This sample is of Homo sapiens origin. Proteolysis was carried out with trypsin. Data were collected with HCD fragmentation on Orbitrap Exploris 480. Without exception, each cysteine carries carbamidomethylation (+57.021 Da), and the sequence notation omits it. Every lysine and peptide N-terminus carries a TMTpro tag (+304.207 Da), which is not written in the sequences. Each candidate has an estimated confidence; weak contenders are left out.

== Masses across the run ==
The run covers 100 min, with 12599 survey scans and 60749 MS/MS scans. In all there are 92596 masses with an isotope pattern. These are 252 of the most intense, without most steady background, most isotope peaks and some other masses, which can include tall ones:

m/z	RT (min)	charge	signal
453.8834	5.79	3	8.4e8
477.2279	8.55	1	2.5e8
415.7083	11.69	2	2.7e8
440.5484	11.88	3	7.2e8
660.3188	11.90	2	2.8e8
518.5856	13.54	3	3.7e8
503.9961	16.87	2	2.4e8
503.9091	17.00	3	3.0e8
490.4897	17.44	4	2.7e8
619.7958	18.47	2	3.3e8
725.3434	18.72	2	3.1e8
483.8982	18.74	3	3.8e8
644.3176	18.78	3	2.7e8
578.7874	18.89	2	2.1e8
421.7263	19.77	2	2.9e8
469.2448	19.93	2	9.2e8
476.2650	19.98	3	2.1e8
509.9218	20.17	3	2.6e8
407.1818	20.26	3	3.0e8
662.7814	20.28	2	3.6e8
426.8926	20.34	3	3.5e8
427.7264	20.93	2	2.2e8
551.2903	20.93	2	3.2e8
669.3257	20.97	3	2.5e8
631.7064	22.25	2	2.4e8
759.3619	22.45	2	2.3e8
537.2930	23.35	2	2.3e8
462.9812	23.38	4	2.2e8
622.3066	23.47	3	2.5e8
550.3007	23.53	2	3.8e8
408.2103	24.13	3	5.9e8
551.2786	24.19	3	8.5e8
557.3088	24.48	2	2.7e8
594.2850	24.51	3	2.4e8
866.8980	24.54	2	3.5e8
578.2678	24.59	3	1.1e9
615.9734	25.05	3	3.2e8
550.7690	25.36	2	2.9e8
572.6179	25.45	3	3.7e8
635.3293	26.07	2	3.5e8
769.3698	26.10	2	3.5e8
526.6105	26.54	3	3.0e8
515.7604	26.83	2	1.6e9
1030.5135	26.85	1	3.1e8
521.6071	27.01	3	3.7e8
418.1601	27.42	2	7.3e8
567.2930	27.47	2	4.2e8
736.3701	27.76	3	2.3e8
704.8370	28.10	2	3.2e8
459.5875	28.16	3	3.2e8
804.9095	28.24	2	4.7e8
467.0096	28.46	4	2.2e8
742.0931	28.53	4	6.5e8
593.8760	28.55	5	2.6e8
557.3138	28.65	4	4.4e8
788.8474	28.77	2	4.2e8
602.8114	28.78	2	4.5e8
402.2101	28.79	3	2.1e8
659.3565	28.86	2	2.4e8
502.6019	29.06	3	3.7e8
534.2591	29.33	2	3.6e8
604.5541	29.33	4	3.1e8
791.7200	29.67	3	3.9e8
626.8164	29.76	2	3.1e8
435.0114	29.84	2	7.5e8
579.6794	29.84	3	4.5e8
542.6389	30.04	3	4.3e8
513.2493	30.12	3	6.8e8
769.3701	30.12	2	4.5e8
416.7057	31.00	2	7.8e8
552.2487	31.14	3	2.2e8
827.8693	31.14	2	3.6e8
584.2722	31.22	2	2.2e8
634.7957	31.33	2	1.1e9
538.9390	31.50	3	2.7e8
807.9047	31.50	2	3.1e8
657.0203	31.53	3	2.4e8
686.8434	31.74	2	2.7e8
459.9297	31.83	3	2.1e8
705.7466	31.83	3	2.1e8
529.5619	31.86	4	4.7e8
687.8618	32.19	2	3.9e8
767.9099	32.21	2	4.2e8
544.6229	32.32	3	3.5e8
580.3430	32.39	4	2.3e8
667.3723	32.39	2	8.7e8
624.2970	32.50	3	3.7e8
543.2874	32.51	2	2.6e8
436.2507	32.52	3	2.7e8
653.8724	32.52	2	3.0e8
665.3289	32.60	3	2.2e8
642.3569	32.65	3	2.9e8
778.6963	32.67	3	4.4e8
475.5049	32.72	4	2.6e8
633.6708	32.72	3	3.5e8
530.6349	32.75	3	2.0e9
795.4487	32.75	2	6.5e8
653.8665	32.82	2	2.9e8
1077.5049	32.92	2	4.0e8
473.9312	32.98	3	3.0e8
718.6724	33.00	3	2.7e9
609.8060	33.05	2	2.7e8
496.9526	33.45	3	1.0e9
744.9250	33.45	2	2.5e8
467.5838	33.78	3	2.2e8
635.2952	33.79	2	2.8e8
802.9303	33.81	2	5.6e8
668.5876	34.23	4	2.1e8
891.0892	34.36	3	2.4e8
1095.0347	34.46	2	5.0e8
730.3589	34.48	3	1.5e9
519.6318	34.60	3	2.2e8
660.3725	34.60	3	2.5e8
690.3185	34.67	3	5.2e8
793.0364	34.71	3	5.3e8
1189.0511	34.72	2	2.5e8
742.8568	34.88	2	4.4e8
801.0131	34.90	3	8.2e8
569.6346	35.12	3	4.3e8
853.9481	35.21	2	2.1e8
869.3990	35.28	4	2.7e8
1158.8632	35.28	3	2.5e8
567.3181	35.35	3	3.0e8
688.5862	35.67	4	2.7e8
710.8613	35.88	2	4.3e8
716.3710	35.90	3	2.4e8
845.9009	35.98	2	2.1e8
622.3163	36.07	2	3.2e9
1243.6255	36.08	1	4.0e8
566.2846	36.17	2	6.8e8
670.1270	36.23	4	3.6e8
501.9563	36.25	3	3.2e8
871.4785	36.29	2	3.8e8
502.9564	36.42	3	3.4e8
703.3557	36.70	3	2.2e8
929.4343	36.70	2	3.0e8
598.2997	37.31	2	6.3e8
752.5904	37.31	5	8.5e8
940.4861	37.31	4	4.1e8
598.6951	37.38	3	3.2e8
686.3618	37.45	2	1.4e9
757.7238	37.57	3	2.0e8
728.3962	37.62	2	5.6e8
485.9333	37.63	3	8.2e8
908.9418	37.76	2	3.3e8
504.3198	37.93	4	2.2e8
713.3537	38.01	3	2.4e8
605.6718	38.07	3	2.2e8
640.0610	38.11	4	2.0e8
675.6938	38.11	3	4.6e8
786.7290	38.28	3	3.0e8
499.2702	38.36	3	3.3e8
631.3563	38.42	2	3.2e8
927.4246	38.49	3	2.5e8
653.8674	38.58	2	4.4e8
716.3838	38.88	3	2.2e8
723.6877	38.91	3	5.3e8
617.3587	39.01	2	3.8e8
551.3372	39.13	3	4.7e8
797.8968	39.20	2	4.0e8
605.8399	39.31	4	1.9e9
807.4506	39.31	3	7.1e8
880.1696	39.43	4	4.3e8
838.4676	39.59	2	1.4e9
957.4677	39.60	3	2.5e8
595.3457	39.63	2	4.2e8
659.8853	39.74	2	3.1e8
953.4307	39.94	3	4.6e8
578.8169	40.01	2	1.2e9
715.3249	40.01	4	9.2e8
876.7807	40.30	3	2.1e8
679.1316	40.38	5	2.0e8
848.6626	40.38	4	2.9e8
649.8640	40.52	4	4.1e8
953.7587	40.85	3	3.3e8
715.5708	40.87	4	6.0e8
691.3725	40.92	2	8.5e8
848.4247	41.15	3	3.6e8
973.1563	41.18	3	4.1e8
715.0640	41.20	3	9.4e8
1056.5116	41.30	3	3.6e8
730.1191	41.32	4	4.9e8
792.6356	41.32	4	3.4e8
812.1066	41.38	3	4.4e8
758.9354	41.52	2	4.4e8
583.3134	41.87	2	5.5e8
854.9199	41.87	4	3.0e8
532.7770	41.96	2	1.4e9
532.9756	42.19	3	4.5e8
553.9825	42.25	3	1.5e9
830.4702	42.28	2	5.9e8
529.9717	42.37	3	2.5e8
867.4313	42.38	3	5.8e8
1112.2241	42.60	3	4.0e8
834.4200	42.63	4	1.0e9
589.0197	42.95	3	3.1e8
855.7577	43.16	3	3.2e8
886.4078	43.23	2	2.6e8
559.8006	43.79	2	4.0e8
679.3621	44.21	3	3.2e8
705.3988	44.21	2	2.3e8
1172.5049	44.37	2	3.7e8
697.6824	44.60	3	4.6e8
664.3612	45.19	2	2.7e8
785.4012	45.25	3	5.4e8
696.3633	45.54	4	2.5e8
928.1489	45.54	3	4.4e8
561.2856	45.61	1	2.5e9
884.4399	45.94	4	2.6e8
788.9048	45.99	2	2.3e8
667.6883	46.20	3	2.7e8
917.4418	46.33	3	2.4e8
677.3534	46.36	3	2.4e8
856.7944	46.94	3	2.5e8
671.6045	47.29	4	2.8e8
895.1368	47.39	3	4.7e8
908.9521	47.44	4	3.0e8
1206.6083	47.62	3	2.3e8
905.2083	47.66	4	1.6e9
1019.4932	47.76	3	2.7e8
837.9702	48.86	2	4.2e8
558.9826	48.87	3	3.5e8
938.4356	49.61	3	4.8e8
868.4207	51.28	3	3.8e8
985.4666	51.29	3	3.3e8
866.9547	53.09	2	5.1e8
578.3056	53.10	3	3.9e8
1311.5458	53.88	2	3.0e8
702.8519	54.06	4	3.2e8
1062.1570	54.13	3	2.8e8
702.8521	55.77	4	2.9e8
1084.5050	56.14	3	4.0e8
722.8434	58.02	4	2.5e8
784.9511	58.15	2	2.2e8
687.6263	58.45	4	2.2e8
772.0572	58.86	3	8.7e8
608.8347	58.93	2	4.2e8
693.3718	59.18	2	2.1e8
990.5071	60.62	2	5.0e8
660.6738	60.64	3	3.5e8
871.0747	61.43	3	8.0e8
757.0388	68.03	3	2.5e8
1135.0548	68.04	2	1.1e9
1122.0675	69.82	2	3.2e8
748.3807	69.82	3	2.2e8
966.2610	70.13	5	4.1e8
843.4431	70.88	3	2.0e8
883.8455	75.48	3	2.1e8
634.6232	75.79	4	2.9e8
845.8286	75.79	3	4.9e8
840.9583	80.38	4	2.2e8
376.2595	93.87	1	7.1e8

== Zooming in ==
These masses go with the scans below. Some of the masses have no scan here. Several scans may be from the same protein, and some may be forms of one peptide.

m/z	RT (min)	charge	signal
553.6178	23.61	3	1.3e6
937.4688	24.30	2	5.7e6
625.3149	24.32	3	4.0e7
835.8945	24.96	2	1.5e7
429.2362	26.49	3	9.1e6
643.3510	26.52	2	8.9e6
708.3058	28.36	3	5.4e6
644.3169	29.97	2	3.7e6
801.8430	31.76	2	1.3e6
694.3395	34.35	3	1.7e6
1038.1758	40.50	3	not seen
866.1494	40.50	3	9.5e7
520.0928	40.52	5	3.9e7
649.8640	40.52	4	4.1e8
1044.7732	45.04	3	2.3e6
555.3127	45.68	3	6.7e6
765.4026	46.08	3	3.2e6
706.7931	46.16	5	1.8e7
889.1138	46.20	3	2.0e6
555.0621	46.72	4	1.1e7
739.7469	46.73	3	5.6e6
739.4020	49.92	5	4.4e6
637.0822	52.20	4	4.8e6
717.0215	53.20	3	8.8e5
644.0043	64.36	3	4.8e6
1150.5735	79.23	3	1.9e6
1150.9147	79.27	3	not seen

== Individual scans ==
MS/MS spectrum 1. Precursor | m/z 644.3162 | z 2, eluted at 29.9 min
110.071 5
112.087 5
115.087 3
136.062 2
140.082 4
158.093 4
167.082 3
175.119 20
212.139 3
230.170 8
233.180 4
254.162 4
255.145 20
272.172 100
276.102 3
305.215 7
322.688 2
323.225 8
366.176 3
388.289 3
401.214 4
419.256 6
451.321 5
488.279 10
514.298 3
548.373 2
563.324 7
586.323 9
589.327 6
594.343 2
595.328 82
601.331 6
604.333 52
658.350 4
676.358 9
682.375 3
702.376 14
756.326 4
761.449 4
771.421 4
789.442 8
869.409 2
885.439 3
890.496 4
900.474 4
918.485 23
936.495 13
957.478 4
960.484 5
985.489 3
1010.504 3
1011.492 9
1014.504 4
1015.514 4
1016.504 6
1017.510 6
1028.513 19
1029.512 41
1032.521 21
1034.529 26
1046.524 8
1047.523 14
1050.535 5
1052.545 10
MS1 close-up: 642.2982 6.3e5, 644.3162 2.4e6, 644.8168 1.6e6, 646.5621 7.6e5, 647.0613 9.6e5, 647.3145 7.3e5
Plausible peptides:
* NS(ph)TSIEPR (almost certain, 99%)
Protein: Mitogen-activated protein kinase kinase kinase kinase 4 (MAP4K4, O95819)
Fragment matches: y1 (175.119); y2 (272.172); y3 (401.214); y4 (514.298); y5 (601.331); y6 (702.376); b1 (419.256); y1-NH3 (158.093); y2-H2O (254.162); y2-NH3 (255.145); b2-H3PO4 (488.279); b3-H3PO4 (589.327); b4-H3PO4 (676.358); b4-H2O (756.326); b5-H3PO4 (789.442); b5-H2O (869.409); b6-H3PO4 (918.485); precursor-H3PO4²⁺ (595.328); imm R-NH3 (112.087); whole tag (305.215)

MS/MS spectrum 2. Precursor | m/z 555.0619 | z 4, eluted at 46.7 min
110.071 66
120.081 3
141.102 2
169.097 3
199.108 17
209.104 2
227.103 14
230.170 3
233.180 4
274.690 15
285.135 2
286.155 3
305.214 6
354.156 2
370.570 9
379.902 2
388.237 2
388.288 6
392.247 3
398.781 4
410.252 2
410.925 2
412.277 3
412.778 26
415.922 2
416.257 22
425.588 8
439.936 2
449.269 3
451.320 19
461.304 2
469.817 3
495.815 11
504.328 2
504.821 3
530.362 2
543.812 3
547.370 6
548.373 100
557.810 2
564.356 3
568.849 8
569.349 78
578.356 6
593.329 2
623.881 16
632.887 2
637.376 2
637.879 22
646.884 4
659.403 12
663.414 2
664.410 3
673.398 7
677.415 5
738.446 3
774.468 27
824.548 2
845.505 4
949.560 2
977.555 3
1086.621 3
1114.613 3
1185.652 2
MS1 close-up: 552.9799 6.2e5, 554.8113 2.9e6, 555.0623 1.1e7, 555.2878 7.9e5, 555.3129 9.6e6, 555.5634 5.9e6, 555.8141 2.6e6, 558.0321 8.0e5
Plausible peptides:
* SKPS(ph)FHAPEPK (almost certain, 99%)
Protein: Mitogen-activated protein kinase kinase kinase kinase 4 (MAP4K4, O95819)
Fragment matches: y1 (451.320); y2 (548.373); y2²⁺ (274.690); y3 (677.415); y4 (774.468); y5 (845.505); b1 (392.247); b2 (824.548); b2²⁺ (412.778); b3²⁺ (461.304); y2-H2O (530.362); y3-H2O (659.403); b4-H3PO4²⁺ (495.815); b5-H3PO4²⁺ (569.349); b6-H3PO4²⁺ (637.879); b7-H3PO4²⁺ (673.398); int. AP-CO (141.102); int. AP (169.097); int. PE-CO (199.108); int. HA (209.104); int. PE (227.103); int. FH (285.135); imm H (110.071); imm F (120.081); whole tag (305.214)

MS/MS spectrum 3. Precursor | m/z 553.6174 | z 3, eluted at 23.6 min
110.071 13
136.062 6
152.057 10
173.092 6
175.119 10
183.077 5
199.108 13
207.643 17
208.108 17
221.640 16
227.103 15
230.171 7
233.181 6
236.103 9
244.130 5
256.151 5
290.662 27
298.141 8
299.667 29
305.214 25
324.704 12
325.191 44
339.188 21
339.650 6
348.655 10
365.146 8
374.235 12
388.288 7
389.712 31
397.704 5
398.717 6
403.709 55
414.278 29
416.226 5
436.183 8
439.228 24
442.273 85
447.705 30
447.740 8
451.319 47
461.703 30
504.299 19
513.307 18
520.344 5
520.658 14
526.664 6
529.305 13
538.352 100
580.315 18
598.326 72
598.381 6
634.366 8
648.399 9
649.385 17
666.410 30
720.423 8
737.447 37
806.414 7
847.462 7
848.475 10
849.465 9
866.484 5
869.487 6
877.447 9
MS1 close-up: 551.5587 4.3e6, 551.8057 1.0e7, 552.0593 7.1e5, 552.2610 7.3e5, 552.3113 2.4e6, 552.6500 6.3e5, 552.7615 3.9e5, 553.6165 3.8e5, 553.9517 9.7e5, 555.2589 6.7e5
Plausible peptides:
* HSS(ph)PEAQSK (highly likely, 95%)
Protein: Mitogen-activated protein kinase kinase kinase kinase 4 (MAP4K4, O95819)
Fragment matches: y1 (451.319); y2 (538.352); y3 (666.410); y4 (737.447); y5 (866.484); b1 (442.273); b1²⁺ (221.640); b2 (529.305); b3²⁺ (348.655); b5²⁺ (461.703); y2-H2O (520.344); y3-H2O (648.399); y3-NH3 (649.385); y3-H2O²⁺ (324.704); y4-NH3 (720.423); y5-H2O (848.475); y5-NH3 (849.465); b2-H2O²⁺ (256.151); b3-H3PO4 (598.326); b3-H3PO4²⁺ (299.667); b3-H2O²⁺ (339.650); a1 (414.278); int. PE-CO (199.108); int. PE (227.103); int. PEA (298.141); imm H (110.071); whole tag (305.214)

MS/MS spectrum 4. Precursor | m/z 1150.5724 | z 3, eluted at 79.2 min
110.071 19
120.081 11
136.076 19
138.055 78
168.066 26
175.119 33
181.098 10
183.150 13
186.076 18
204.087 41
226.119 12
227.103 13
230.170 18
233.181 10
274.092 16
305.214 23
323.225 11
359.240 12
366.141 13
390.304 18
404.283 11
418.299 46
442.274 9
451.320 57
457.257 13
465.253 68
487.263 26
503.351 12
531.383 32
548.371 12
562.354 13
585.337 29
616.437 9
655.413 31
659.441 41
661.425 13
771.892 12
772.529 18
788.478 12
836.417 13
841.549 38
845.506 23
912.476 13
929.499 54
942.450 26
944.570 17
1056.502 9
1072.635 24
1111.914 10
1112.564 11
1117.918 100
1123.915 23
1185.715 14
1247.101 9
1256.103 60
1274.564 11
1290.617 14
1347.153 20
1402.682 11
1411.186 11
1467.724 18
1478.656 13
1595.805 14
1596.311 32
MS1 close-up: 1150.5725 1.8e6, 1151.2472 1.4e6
Plausible peptides:
* LLQIS(ph)PSSGTTVTSVVGFSCDGMRPEAIR (highly likely, 90%)
Protein: Mitogen-activated protein kinase kinase kinase kinase 4 (MAP4K4, O95819)
Fragment matches: y1 (175.119); y3 (359.240); y5 (585.337); y8 (929.499); y8²⁺ (465.253); y24²⁺ (1256.103); b1 (418.299); b2 (531.383); b3 (659.441); b4 (772.529); y8-NH3 (912.476); y11-NH3 (1274.564); y13-NH3 (1478.656); y24-H2O²⁺ (1247.101); y25-H3PO4²⁺ (1290.617); y26-H3PO4²⁺ (1347.153); y27-H3PO4²⁺ (1411.186); y28-H3PO4²⁺ (1467.724); b5-H3PO4 (841.549); a1 (390.304); precursor-H3PO4³⁺ (1117.918); int. PE (227.103); imm F (120.081); whole tag (305.214)

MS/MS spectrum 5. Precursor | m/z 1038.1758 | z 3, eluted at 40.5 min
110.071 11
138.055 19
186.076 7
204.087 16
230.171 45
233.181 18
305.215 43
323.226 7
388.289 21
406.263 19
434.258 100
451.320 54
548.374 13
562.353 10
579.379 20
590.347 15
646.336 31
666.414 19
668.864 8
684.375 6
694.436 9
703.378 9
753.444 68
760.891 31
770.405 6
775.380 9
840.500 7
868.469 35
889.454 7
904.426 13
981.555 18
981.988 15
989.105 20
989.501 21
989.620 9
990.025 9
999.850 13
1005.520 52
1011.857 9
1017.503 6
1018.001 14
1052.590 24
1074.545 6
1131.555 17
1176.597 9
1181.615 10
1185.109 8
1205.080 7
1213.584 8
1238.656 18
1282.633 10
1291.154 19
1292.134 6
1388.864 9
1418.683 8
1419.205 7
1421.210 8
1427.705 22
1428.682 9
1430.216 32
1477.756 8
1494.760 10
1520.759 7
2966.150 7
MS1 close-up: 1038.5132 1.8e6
Plausible peptides:
* EPDEEKS(ph)DQQGEALDSSQK (almost certain, 99%)
Protein: Leucine-rich repeat flightless-interacting protein 1 (LRRFIP1, Q32MZ4)
Fragment matches: y1 (451.320); y2 (579.379); y3 (666.414); y4 (753.444); y5 (868.469); y6 (981.555); y7 (1052.590); y9 (1238.656); y11 (1494.760); b1 (434.258); b3 (646.336); b4 (775.380); b5 (904.426); b6²⁺ (668.864); y2-NH3 (562.353); y11-NH3 (1477.756); y16-H3PO4²⁺ (1185.109); y18-H3PO4²⁺ (1291.154); b7-H3PO4²⁺ (703.378); b8-H3PO4²⁺ (760.891); b12-H3PO4²⁺ (981.988); b13-H3PO4²⁺ (1017.503); b15-H3PO4²⁺ (1131.555); a1 (406.263); precursor-H3PO4³⁺ (1005.520); whole tag (305.215); b13-H3PO4²⁺ iso1 (1018.001)

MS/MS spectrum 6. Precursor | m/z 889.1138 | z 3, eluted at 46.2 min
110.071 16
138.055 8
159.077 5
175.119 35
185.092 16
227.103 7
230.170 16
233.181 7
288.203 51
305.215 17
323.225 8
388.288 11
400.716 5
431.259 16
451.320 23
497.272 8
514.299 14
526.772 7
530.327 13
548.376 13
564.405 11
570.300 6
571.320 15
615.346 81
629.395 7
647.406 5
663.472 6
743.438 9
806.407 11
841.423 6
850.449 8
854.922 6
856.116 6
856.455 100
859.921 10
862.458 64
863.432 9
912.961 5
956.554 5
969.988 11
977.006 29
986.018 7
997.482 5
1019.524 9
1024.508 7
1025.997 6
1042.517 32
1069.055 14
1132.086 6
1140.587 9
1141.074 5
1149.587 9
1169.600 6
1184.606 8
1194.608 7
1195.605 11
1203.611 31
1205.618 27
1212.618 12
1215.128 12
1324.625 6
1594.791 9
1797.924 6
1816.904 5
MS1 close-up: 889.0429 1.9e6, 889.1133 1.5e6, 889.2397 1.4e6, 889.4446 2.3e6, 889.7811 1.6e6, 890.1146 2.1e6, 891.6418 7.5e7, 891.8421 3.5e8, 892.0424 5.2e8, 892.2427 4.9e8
Plausible peptides:
* GS(ph)VVNVNPTNTRPQSDTPEIR (almost certain, 99%)
Protein: Mitogen-activated protein kinase kinase kinase kinase 4 (MAP4K4, O95819)
Fragment matches: y1 (175.119); y2 (288.203); y4 (514.299); y5 (615.346); y9 (1042.517); y14²⁺ (806.407); y15²⁺ (863.432); y16²⁺ (912.961); y17²⁺ (969.988); y18²⁺ (1019.524); y19²⁺ (1069.055); b5 (841.423); b16²⁺ (1025.997); y4-NH3 (497.272); y9-H2O (1024.508); y14-NH3 (1594.791); y15-NH3²⁺ (854.922); b2-H3PO4 (431.259); b3-H3PO4 (530.327); b4-H3PO4 (629.395); b5-H3PO4 (743.438); b7-H3PO4 (956.554); b16-H3PO4²⁺ (977.006); b19-H3PO4²⁺ (1140.587); precursor-H3PO4³⁺ (856.455); int. PE (227.103); int. PTNTR (570.300); whole tag (305.215)

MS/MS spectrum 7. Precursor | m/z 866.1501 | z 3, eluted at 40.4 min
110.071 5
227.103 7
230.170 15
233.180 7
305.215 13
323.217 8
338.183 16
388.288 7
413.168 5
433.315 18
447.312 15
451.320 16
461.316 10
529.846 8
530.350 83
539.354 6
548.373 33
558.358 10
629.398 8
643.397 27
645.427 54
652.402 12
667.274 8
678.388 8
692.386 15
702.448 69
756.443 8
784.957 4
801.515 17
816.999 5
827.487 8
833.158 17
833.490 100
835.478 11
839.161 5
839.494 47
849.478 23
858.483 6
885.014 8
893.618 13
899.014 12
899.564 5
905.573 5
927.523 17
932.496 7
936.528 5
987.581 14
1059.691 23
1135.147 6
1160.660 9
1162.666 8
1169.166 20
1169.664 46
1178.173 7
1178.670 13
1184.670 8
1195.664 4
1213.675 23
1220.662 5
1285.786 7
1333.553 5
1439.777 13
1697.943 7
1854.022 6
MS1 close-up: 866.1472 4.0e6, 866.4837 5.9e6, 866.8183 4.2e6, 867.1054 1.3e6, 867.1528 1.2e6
Plausible peptides:
* RKPS(ph)PEPEGEVGPPK (almost certain, 99%)
Protein: Interferon regulatory factor 2-binding protein 2 (IRF2BP2, Q7Z5L9)
Fragment matches: y1 (451.320); y2 (548.373); y3 (645.427); y3²⁺ (323.217); y4 (702.448); y5 (801.515); y7 (987.581); y9 (1213.675); y11 (1439.777); b1 (461.316); b2 (893.618); b2²⁺ (447.312); b6²⁺ (692.386); y9-H2O (1195.664); b4-H3PO4 (1059.691); b4-H3PO4²⁺ (530.350); b6-H3PO4 (1285.786); b6-H3PO4²⁺ (643.397); b8-H3PO4²⁺ (756.443); b9-H3PO4²⁺ (784.957); b10-H3PO4 (1697.943); b10-H3PO4²⁺ (849.478); b11-H3PO4²⁺ (899.014); b12-H3PO4 (1854.022); b12-H3PO4²⁺ (927.523); precursor-H3PO4³⁺ (833.490); int. PE (227.103); int. EPEG (413.168); whole tag (305.215)

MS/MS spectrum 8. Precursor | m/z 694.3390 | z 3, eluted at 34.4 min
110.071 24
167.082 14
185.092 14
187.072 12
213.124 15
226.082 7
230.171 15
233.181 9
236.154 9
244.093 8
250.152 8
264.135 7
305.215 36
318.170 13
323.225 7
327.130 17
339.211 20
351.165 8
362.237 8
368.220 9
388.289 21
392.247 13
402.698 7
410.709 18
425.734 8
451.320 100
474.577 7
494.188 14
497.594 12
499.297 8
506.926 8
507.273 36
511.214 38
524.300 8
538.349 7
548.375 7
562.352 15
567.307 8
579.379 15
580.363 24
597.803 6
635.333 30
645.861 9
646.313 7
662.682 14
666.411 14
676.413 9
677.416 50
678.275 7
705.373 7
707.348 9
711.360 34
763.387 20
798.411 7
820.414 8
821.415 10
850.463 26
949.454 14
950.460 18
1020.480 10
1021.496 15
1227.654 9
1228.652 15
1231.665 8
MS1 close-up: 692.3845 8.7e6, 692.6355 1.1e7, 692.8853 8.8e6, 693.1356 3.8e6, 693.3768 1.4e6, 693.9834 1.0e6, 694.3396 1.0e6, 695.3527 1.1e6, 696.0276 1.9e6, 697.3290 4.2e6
Against scan 5, this peptide measures about 1031.51 Da lighter. The peaks in common include scan 5's y1, y2 and y3.
Plausible peptides:
* SDQQGEALDS(ph)SQK (almost certain, 98%)
Protein: Leucine-rich repeat flightless-interacting protein 1 (LRRFIP1, Q32MZ4)
Fragment matches: y1 (451.320); y2 (579.379); y3 (666.411); b1 (392.247); b2 (507.273); b3 (635.333); b4 (763.387); b5 (820.414); b6 (949.454); y2-NH3 (562.352); y4-H3PO4²⁺ (368.220); y5-H3PO4 (850.463); y5-H3PO4²⁺ (425.734); whole tag (305.215)

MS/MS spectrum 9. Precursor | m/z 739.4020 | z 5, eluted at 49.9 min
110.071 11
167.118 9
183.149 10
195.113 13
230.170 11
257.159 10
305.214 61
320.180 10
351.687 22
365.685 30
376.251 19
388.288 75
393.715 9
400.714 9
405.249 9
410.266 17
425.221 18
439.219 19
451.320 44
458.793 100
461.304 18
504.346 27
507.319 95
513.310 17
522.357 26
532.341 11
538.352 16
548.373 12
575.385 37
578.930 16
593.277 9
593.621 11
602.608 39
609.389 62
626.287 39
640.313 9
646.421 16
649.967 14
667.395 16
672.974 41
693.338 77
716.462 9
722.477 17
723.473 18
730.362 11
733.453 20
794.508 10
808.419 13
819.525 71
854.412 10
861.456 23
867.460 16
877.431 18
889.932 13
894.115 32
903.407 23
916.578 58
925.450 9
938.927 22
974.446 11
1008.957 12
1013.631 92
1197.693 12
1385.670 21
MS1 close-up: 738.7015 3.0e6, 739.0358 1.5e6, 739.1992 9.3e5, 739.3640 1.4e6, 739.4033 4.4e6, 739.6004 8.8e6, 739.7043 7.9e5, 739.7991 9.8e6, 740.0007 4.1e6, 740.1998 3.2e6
Plausible peptides:
* AHGCFPEGRS(ph)PPGAAASAAAKPPPLSAK (highly likely, 90%)
Protein: Interferon regulatory factor 2-binding protein 2 (IRF2BP2, Q7Z5L9)
Fragment matches: y1 (451.320); y2 (522.357); y3 (609.389); y4 (722.477); y5 (819.525); y5²⁺ (410.266); y6 (916.578); y6²⁺ (458.793); y7 (1013.631); y7²⁺ (507.319); y8²⁺ (723.473); y10²⁺ (794.508); b1 (376.251); b2 (513.310); b2²⁺ (257.159); b4 (730.362); b4²⁺ (365.685); b5 (877.431); b5²⁺ (439.219); b13³⁺ (578.930); b14²⁺ (903.407); b14³⁺ (602.608); b15²⁺ (938.927); b15³⁺ (626.287); b16²⁺ (974.446); b16³⁺ (649.967); b21³⁺ (894.115); y2-H2O (504.346); b10-H3PO4 (1385.670); b10-H3PO4²⁺ (693.338); b14-H3PO4²⁺ (854.412); b15-H3PO4²⁺ (889.932); b16-H3PO4²⁺ (925.450); b17-H2O²⁺ (1008.957); int. PP-CO (167.118); int. PP (195.113); int. PPPL (405.249); int. AAK (575.385); int. AAAK (646.421); imm H (110.071); whole tag (305.214)

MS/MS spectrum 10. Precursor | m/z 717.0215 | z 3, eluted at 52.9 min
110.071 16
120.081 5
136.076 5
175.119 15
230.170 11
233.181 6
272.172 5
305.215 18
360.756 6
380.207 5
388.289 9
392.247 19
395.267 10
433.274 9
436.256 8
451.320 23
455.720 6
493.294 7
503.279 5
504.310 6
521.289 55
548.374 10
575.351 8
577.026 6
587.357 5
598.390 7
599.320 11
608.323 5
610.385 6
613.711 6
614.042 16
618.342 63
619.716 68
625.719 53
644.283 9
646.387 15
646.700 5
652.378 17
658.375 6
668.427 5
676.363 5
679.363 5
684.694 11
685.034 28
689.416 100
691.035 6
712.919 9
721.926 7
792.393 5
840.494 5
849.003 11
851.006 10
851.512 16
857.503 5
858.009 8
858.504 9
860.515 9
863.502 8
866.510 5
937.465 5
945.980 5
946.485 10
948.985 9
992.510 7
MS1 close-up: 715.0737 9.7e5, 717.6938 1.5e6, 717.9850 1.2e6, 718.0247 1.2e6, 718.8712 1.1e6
Plausible peptides:
* RGS(ph)GDTSISIDTEASIR (about even, 50%)
* RGSGDTSIS(ph)IDTEASIR (less likely, 10%)
* RGSGDTS(ph)ISIDTEASIR (less likely, 5%)
* RGSGDT(ph)SISIDTEASIR (less likely, 5%)
Protein: Leucine-rich repeat flightless-interacting protein 1 (LRRFIP1, Q32MZ4), if the peptide is right
Fragment matches for the first candidate: y1 (175.119); y6 (676.363); b3-H3PO4 (587.357); b5-H3PO4²⁺ (380.207); whole tag (305.215)

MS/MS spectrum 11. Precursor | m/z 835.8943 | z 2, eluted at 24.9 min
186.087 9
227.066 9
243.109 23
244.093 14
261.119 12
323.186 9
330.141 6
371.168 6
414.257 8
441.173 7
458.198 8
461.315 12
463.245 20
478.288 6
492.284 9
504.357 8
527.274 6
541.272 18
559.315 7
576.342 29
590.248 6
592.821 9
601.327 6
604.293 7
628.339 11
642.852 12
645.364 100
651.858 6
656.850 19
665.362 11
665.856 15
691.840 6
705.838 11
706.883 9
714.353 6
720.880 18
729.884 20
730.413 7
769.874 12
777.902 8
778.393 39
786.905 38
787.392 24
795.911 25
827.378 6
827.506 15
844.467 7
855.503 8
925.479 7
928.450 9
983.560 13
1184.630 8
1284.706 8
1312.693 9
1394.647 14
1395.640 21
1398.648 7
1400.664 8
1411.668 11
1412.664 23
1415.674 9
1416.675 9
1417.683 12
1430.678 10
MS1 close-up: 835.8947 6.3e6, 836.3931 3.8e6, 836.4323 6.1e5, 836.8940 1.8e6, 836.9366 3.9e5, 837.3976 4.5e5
Plausible peptides:
* RDS(ph)PLQGSGQQN (almost certain, 99%)
Protein: Mitogen-activated protein kinase kinase kinase kinase 4 (MAP4K4, O95819)
Fragment matches: y2 (261.119); y6 (590.248); y9 (928.450); b1 (461.315); b2 (576.342); b6²⁺ (541.272); b10²⁺ (705.838); b11²⁺ (769.874); y2-H2O (243.109); y2-NH3 (244.093); y3-H2O (371.168); b2-NH3 (559.315); b3-H3PO4 (645.364); b5-H3PO4 (855.503); b6-H3PO4 (983.560); b6-H3PO4²⁺ (492.284); b8-H2O²⁺ (604.293); b9-H3PO4 (1184.630); b9-H3PO4²⁺ (592.821); b10-H3PO4 (1312.693); b10-H3PO4²⁺ (656.850); b11-H3PO4²⁺ (720.880); precursor-H3PO4²⁺ (786.905); precursor-NH3²⁺ (827.378); int. QG (186.087); int. QGSG (330.141)

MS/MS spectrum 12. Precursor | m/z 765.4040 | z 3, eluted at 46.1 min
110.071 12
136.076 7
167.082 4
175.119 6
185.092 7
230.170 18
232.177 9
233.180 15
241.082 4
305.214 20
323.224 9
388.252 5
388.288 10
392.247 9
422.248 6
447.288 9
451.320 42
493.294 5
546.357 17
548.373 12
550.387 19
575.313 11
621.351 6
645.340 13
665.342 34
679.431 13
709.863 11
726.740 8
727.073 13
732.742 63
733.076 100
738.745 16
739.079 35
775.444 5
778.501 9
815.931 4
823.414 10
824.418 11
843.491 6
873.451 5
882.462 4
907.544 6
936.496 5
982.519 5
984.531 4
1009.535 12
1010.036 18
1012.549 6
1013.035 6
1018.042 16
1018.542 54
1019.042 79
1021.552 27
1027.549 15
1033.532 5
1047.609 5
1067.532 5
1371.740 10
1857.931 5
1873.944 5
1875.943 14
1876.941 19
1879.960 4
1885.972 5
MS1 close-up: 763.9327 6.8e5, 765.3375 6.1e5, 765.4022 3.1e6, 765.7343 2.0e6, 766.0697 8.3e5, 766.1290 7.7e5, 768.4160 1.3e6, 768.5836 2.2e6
Plausible peptides:
* STGDGTLGRAS(ph)EVEVK (almost certain, 99%)
Protein: Leucine-rich repeat flightless-interacting protein 1 (LRRFIP1, Q32MZ4)
Fragment matches: y1 (451.320); y2 (550.387); y3 (679.431); y4 (778.501); y5 (907.544); b1 (392.247); b2 (493.294); b4 (665.342); b6 (823.414); b7 (936.496); b9²⁺ (575.313); y7-H3PO4 (1047.609); b11-H3PO4²⁺ (645.340); b12-H3PO4²⁺ (709.863); b15-H3PO4²⁺ (873.451); precursor-H3PO4³⁺ (732.742); whole tag (305.214); precursor-H3PO4³⁺ iso1 (733.076)

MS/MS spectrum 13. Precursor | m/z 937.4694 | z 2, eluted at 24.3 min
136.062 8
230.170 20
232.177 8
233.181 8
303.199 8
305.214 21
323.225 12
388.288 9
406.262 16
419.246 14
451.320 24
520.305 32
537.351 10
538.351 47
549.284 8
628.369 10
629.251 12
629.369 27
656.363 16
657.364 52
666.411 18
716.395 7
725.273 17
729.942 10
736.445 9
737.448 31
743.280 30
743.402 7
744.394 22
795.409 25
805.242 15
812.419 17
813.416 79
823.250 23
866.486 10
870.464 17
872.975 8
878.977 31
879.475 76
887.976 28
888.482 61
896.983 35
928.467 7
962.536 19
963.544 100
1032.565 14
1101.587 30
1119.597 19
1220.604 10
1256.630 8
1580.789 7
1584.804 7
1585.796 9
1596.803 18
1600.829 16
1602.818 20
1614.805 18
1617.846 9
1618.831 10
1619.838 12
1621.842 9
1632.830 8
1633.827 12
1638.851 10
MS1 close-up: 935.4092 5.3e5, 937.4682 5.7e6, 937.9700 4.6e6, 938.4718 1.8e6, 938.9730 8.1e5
Relative to scan 3, this peptide measures about 215.09 Da heavier. Shared peaks include scan 3's y1, y2, y3, y4 and y5. Shifted by that mass: scan 3's b1 to 657.364 (b3 here), b2 to 744.394 (b4 here).
Plausible peptides:
* TNHSS(ph)PEAQSK (almost certain, 99%)
Protein: Mitogen-activated protein kinase kinase kinase kinase 4 (MAP4K4, O95819)
Fragment matches: y1 (451.320); y2 (538.351); y3 (666.411); y4 (737.448); y5 (866.486); y6 (963.544); b1 (406.262); b2 (520.305); b3 (657.364); b4 (744.394); y7-H3PO4 (1032.565); y8-H3PO4 (1119.597); b5-H3PO4 (813.416); a3 (629.369); precursor-H3PO4²⁺ (888.482); precursor-H2O²⁺ (928.467); whole tag (305.214)

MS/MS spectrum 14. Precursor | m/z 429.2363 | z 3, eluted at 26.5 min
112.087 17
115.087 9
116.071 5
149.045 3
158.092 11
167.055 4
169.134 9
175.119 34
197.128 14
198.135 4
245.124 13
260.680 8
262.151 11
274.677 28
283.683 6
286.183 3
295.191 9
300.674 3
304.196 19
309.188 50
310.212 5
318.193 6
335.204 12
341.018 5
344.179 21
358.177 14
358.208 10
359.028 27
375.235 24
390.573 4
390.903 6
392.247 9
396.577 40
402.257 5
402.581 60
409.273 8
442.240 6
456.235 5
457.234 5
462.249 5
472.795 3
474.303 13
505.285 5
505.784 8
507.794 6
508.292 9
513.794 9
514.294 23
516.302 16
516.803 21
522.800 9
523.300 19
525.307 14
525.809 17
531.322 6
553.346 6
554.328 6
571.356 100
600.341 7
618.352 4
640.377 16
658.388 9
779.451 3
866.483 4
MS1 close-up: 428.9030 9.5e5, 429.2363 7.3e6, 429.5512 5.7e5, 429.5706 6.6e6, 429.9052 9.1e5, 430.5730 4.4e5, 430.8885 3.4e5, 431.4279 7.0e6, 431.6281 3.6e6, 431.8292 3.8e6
Plausible peptides:
* SRS(ph)PVLSR (almost certain, 99%)
Protein: Mitogen-activated protein kinase kinase kinase kinase 4 (MAP4K4, O95819)
Fragment matches: y1 (175.119); y2 (262.151); y3 (375.235); y4 (474.303); y5 (571.356); y5²⁺ (286.183); b1 (392.247); b2²⁺ (274.677); b3²⁺ (358.177); b5²⁺ (456.235); y1-NH3 (158.092); y2-NH3 (245.124); y3-NH3 (358.208); y5-H2O (553.346); y5-NH3 (554.328); y6-H3PO4 (640.377); b2-NH3 (531.322); b3-H3PO4²⁺ (309.188); precursor-H3PO4³⁺ (396.577); int. PV-CO (169.134); int. PV (197.128); int. PVL (310.212); imm R-NH3 (112.087)

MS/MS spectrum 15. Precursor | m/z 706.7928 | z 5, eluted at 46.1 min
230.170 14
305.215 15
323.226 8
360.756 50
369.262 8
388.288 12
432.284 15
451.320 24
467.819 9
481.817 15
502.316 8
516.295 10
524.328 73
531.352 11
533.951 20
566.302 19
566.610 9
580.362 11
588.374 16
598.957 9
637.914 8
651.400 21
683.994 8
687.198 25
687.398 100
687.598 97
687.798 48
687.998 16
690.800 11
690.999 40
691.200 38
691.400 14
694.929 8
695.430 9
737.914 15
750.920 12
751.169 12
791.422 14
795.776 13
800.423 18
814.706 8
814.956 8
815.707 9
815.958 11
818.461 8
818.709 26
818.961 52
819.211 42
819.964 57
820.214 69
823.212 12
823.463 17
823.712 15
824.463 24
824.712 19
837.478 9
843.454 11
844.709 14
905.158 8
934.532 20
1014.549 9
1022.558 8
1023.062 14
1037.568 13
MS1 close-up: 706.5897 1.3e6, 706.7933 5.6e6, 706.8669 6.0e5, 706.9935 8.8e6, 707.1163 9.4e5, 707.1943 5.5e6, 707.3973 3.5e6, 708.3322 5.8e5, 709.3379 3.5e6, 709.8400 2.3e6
Plausible peptides:
* KGS(ph)VVNVNPTNTRPQSDTPEIRK (almost certain, 99%)
Protein: Mitogen-activated protein kinase kinase kinase kinase 4 (MAP4K4, O95819)
Fragment matches: y1 (451.320); y3²⁺ (360.756); y6²⁺ (524.328); y10²⁺ (737.914); y11²⁺ (815.958); y15²⁺ (1022.558); b1²⁺ (369.262); b3-H3PO4²⁺ (432.284); b4-H3PO4²⁺ (481.817); b5-H3PO4²⁺ (531.352); b6-H3PO4²⁺ (588.374); b7-H3PO4²⁺ (637.914); b8-H3PO4²⁺ (694.929); precursor-H3PO4⁵⁺ (687.198); whole tag (305.215); b8-H3PO4²⁺ iso1 (695.430); y15²⁺ iso1 (1023.062)

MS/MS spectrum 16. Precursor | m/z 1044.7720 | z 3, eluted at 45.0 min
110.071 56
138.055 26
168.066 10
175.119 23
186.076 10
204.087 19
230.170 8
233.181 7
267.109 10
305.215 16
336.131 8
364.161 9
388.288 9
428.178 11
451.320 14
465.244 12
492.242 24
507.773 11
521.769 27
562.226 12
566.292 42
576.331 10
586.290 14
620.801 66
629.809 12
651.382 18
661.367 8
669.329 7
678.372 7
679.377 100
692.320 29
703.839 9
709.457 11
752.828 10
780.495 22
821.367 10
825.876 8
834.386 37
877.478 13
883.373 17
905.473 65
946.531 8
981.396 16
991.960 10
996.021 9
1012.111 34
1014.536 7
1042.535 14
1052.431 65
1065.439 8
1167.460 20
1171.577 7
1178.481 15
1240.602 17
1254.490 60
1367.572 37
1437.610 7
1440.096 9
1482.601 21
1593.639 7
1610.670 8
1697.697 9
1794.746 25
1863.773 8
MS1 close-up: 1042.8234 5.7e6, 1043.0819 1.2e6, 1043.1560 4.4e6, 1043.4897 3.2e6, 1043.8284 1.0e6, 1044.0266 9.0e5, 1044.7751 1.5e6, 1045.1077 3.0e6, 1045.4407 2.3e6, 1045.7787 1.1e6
Plausible peptides:
* CTLPEHES(ph)PSQDISDACEAESTER (almost certain, 99%)
Protein: Leucine-rich repeat flightless-interacting protein 1 (LRRFIP1, Q32MZ4)
Fragment matches: y1 (175.119); y4 (492.242); y6 (692.320); y7 (821.367); y8 (981.396); y9 (1052.431); y10 (1167.460); y11 (1254.490); y12 (1367.572); y13 (1482.601); y14 (1610.670); y15 (1697.697); y16 (1794.746); b1 (465.244); b2 (566.292); b3 (679.377); b5 (905.473); b6 (1042.535); b6²⁺ (521.769); b7 (1171.577); b7²⁺ (586.290); b12²⁺ (883.373); y14-NH3 (1593.639); y17-H3PO4 (1863.773); y19-H3PO4²⁺ (1065.439); y21-H3PO4²⁺ (1178.481); b3-H2O (661.367); b8-H3PO4 (1240.602); b8-H3PO4²⁺ (620.801); b9-H3PO4²⁺ (669.329); b10-H2O²⁺ (752.828); b12-H3PO4²⁺ (834.386); b15-H3PO4²⁺ (991.960); a3 (651.382); a5 (877.478); a6 (1014.536); precursor-H3PO4³⁺ (1012.111); int. EH (267.109); int. PEH (364.161); int. PSQD (428.178); imm H (110.071); whole tag (305.215)

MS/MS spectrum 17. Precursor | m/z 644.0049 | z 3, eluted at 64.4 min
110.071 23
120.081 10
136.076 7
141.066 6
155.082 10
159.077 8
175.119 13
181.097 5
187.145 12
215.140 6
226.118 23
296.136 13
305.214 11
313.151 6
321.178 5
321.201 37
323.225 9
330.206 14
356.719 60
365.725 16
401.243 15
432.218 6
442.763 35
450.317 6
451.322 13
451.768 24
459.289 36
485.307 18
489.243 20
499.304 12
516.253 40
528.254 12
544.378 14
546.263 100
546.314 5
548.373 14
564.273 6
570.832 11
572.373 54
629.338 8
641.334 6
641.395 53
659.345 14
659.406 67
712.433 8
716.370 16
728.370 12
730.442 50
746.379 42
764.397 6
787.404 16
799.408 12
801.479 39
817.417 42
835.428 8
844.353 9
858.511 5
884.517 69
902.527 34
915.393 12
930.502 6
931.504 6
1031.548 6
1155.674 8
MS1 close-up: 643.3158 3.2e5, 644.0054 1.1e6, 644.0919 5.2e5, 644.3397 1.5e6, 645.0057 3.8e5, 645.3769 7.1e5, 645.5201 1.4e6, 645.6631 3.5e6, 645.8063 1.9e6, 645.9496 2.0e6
Plausible peptides:
* PGLSAATLASLGGTSS(ph)R (about even, 50%)
* PGLSAATLASLGGTS(ph)SR (less likely, 30%)
* PGLSAATLASLGGT(ph)SSR (less likely, 15%)
Protein: Leucine-rich repeat flightless-interacting protein 1 (LRRFIP1, Q32MZ4)
Fragment matches for the first candidate: y1 (175.119); y8 (844.353); y9 (915.393); b2 (459.289); b3 (572.373); b4 (659.406); b5 (730.442); b6 (801.479); b7 (902.527); y4-H3PO4 (432.218); y5-H3PO4 (489.243); y6-H3PO4 (546.263); y7-H3PO4 (659.345); y8-H3PO4 (746.379); y9-H3PO4 (817.417); y10-H3PO4 (930.502); y11-H3PO4 (1031.548); b4-H2O (641.395); b5-H2O (712.433); b7-H2O (884.517); b10-H2O (1155.674); a3 (544.378); int. SA-H2O (141.066); int. SA (159.077); int. TL-CO (187.145); int. TL (215.140); whole tag (305.214); y10-H3PO4 iso1 (931.504)

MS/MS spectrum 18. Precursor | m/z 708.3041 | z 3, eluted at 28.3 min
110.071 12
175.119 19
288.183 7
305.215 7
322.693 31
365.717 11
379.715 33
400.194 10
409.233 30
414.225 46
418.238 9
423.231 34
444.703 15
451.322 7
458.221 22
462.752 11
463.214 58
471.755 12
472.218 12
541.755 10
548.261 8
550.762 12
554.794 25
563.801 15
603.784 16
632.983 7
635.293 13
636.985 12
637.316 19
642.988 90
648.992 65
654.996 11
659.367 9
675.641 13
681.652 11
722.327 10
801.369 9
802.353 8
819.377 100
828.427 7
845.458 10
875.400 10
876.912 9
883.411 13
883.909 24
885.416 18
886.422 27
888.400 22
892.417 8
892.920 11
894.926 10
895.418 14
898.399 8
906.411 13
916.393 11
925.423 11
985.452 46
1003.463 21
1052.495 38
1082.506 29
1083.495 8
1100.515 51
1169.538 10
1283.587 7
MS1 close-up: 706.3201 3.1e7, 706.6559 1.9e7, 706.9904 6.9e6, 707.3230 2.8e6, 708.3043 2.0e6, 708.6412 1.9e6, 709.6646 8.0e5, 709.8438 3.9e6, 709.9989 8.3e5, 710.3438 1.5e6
Plausible peptides:
* RNS(ph)NSPPS(ph)PSSMNQR (about even, 55%)
* RNS(ph)NS(ph)PPSPSSMNQR (about even, 40%)
Protein: Interferon regulatory factor 2-binding protein 2 (IRF2BP2, Q7Z5L9)
Fragment matches for the first candidate: y1 (175.119); y4 (548.261); y5 (635.293); y6 (722.327); y7 (819.377); b2²⁺ (288.183); b5²⁺ (472.218); y3-NH3 (400.194); y7-H2O (801.369); y7-NH3 (802.353); y8-H3PO4 (888.400); y8-H3PO4²⁺ (444.703); y9-H3PO4 (985.452); y10-H3PO4 (1082.506); y10-H3PO4²⁺ (541.755); y11-H3PO4 (1169.538); y12-H3PO4 (1283.587); b3-H3PO4²⁺ (322.693); b4-H3PO4²⁺ (379.715); b5-H3PO4 (845.458); b5-H2O (925.423); b5-H3PO4²⁺ (423.231); b5-H2O²⁺ (463.214); b6-H3PO4²⁺ (471.755); b8-H3PO4²⁺ (603.784); precursor-H3PO4³⁺ (675.641); whole tag (305.215)

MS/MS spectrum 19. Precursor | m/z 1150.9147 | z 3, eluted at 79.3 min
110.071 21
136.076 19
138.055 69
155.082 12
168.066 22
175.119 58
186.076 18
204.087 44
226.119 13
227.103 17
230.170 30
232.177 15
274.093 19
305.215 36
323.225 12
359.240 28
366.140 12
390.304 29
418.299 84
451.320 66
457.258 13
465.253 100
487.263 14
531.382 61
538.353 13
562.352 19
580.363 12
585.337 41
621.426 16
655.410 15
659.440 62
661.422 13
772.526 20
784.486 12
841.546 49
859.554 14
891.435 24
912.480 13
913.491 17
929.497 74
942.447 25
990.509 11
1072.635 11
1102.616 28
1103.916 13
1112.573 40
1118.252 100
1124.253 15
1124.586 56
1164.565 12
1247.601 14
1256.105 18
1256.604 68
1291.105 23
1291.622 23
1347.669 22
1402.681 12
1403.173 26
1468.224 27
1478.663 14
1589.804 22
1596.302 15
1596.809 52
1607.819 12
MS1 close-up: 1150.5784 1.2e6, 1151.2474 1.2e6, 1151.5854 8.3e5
Plausible peptides:
* LLQIS(ph)PSSGTTVTSVVGFSCDGMRPEAIR via the M+1 peak (about even, 55%)
* LLQISPS(ph)SGTTVTSVVGFSCDGMRPEAIR via the M+1 peak (less likely, 15%)
* LLQISPSS(ph)GTTVTSVVGFSCDGMRPEAIR via the M+1 peak (less likely, 10%)
Protein: Mitogen-activated protein kinase kinase kinase kinase 4 (MAP4K4, O95819), if the peptide is right
Fragment matches for the first candidate: y1 (175.119); y3 (359.240); y5 (585.337); y8 (929.497); y8²⁺ (465.253); y24²⁺ (1256.105); b1 (418.299); b2 (531.382); b3 (659.440); b4 (772.526); y8-NH3 (912.480); y13-NH3 (1478.663); y24-NH3²⁺ (1247.601); b5-H3PO4 (841.546); a1 (390.304); whole tag (305.215); y8-NH3 iso1 (913.491); y24²⁺ iso1 (1256.604)

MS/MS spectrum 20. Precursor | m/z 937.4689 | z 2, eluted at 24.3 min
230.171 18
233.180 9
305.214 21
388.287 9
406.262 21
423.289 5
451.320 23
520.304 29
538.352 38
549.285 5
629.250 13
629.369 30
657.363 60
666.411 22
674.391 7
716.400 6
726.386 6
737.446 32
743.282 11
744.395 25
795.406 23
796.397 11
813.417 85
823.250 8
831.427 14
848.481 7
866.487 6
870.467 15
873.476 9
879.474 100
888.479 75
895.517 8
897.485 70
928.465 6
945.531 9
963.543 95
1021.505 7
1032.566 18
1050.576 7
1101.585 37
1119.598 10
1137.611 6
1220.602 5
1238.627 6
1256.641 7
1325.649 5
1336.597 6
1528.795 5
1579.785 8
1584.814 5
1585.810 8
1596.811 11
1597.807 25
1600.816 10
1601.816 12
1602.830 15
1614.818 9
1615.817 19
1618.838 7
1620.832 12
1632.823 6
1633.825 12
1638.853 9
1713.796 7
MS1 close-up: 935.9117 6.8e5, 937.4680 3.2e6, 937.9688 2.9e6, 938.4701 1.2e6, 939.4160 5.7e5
Same precursor as scan 13 and at about the same time. Shared peaks include that scan's b3, b4, y1, y2, y3, y4, y5 and y6.
Plausible peptides:
* TNHSS(ph)PEAQSK (almost certain, 98%)
Protein: Mitogen-activated protein kinase kinase kinase kinase 4 (MAP4K4, O95819)
Fragment matches: y1 (451.320); y2 (538.352); y3 (666.411); y4 (737.446); y5 (866.487); y6 (963.543); b1 (406.262); b2 (520.304); b3 (657.363); b4 (744.395); y5-H2O (848.481); y6-H2O (945.531); y7-H3PO4 (1032.566); y8-H3PO4 (1119.598); b4-H2O (726.386); b5-H3PO4 (813.417); b10-H3PO4 (1325.649); a3 (629.369); a4 (716.400); precursor-H3PO4²⁺ (888.479); precursor-H2O²⁺ (928.465); whole tag (305.214)

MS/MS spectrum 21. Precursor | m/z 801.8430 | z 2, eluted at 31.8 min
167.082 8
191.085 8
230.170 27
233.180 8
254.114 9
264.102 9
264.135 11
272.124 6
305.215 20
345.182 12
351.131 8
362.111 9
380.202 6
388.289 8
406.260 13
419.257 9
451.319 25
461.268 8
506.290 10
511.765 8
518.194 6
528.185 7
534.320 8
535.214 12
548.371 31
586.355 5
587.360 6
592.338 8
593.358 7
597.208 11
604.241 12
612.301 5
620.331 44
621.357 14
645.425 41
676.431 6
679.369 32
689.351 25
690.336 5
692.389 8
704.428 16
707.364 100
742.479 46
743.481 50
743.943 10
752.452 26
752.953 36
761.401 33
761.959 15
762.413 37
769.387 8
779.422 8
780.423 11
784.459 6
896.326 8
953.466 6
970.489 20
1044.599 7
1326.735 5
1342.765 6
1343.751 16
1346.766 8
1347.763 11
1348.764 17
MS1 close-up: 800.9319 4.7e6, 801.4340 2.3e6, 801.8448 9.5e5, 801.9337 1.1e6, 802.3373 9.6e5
Plausible peptides:
* NSNSPPS(ph)PSSMN (almost certain, 99%)
Protein: Interferon regulatory factor 2-binding protein 2 (IRF2BP2, Q7Z5L9)
Fragment matches: y2 (264.102); y3 (351.131); y5 (535.214); y8 (896.326); b1 (419.257); b2 (506.290); b3 (620.331); b4 (707.364); y5-NH3 (518.194); y6-H3PO4 (604.241); b4-H2O (689.351); b4-NH3 (690.336); b7-H3PO4 (970.489); a3 (592.338); a4 (679.369); int. PSS-H2O (254.114); int. PSS (272.124); int. PPS(ph) (362.111); whole tag (305.215)

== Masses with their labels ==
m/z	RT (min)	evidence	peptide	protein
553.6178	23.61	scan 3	HSS(ph)PEAQSK	MAP4K4
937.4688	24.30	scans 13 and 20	TNHSS(ph)PEAQSK	MAP4K4
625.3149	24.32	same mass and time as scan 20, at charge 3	TNHSS(ph)PEAQSK	MAP4K4
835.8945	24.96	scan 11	RDS(ph)PLQGSGQQN	MAP4K4
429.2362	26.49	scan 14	SRS(ph)PVLSR	MAP4K4
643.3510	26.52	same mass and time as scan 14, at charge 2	SRS(ph)PVLSR	MAP4K4
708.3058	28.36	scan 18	RNS(ph)NSPPS(ph)PSSMNQR (site uncertain)	IRF2BP2
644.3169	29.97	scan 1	NS(ph)TSIEPR	MAP4K4
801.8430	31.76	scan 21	NSNSPPS(ph)PSSMN	IRF2BP2
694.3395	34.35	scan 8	SDQQGEALDS(ph)SQK	LRRFIP1
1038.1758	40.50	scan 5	EPDEEKS(ph)DQQGEALDSSQK	LRRFIP1
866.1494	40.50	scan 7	RKPS(ph)PEPEGEVGPPK	IRF2BP2
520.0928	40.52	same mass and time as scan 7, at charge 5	RKPS(ph)PEPEGEVGPPK	IRF2BP2
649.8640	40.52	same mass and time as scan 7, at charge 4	RKPS(ph)PEPEGEVGPPK	IRF2BP2
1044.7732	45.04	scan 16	CTLPEHES(ph)PSQDISDACEAESTER	LRRFIP1
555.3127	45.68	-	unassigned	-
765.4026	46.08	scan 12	STGDGTLGRAS(ph)EVEVK	LRRFIP1
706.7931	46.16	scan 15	KGS(ph)VVNVNPTNTRPQSDTPEIRK	MAP4K4
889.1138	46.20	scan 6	GS(ph)VVNVNPTNTRPQSDTPEIR	MAP4K4
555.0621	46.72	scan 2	SKPS(ph)FHAPEPK	MAP4K4
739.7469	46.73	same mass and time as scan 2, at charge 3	SKPS(ph)FHAPEPK	MAP4K4
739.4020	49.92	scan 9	AHGCFPEGRS(ph)PPGAAASAAAKPPPLSAK	IRF2BP2
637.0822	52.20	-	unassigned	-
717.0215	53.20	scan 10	RGS(ph)GDTSISIDTEASIR (uncertain)	LRRFIP1, if the peptide is right
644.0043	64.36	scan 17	PGLSAATLASLGGTSS(ph)R (site uncertain)	LRRFIP1
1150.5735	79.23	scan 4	LLQIS(ph)PSSGTTVTSVVGFSCDGMRPEAIR	MAP4K4
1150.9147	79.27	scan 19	LLQIS(ph)PSSGTTVTSVVGFSCDGMRPEAIR via the M+1 peak (uncertain)	MAP4K4, if the peptide is right

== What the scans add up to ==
- Scans 1, 2, 3, 4, 6, 11, 13, 14, 15 and 20: 9 peptides of Mitogen-activated protein kinase kinase kinase kinase 4 (MAP4K4, O95819). These scans cover residues 547-557, 576-586, 629-648, 655-662, 864-892 and 898-920 of its 1239 residues. Scan 19 may belong here too.
- Scans 5, 8, 12, 16 and 17: 5 peptides of Leucine-rich repeat flightless-interacting protein 1 (LRRFIP1, Q32MZ4). These scans cover residues 101-117, 290-305, 549-567 and 726-749 of its 808 residues. Scan 10 may belong here too.
- Scans 7, 9, 18 and 21: 4 peptides of Interferon regulatory factor 2-binding protein 2 (IRF2BP2, Q7Z5L9). These scans cover residues 62-89, 357-371 and 453-467 of its 587 residues.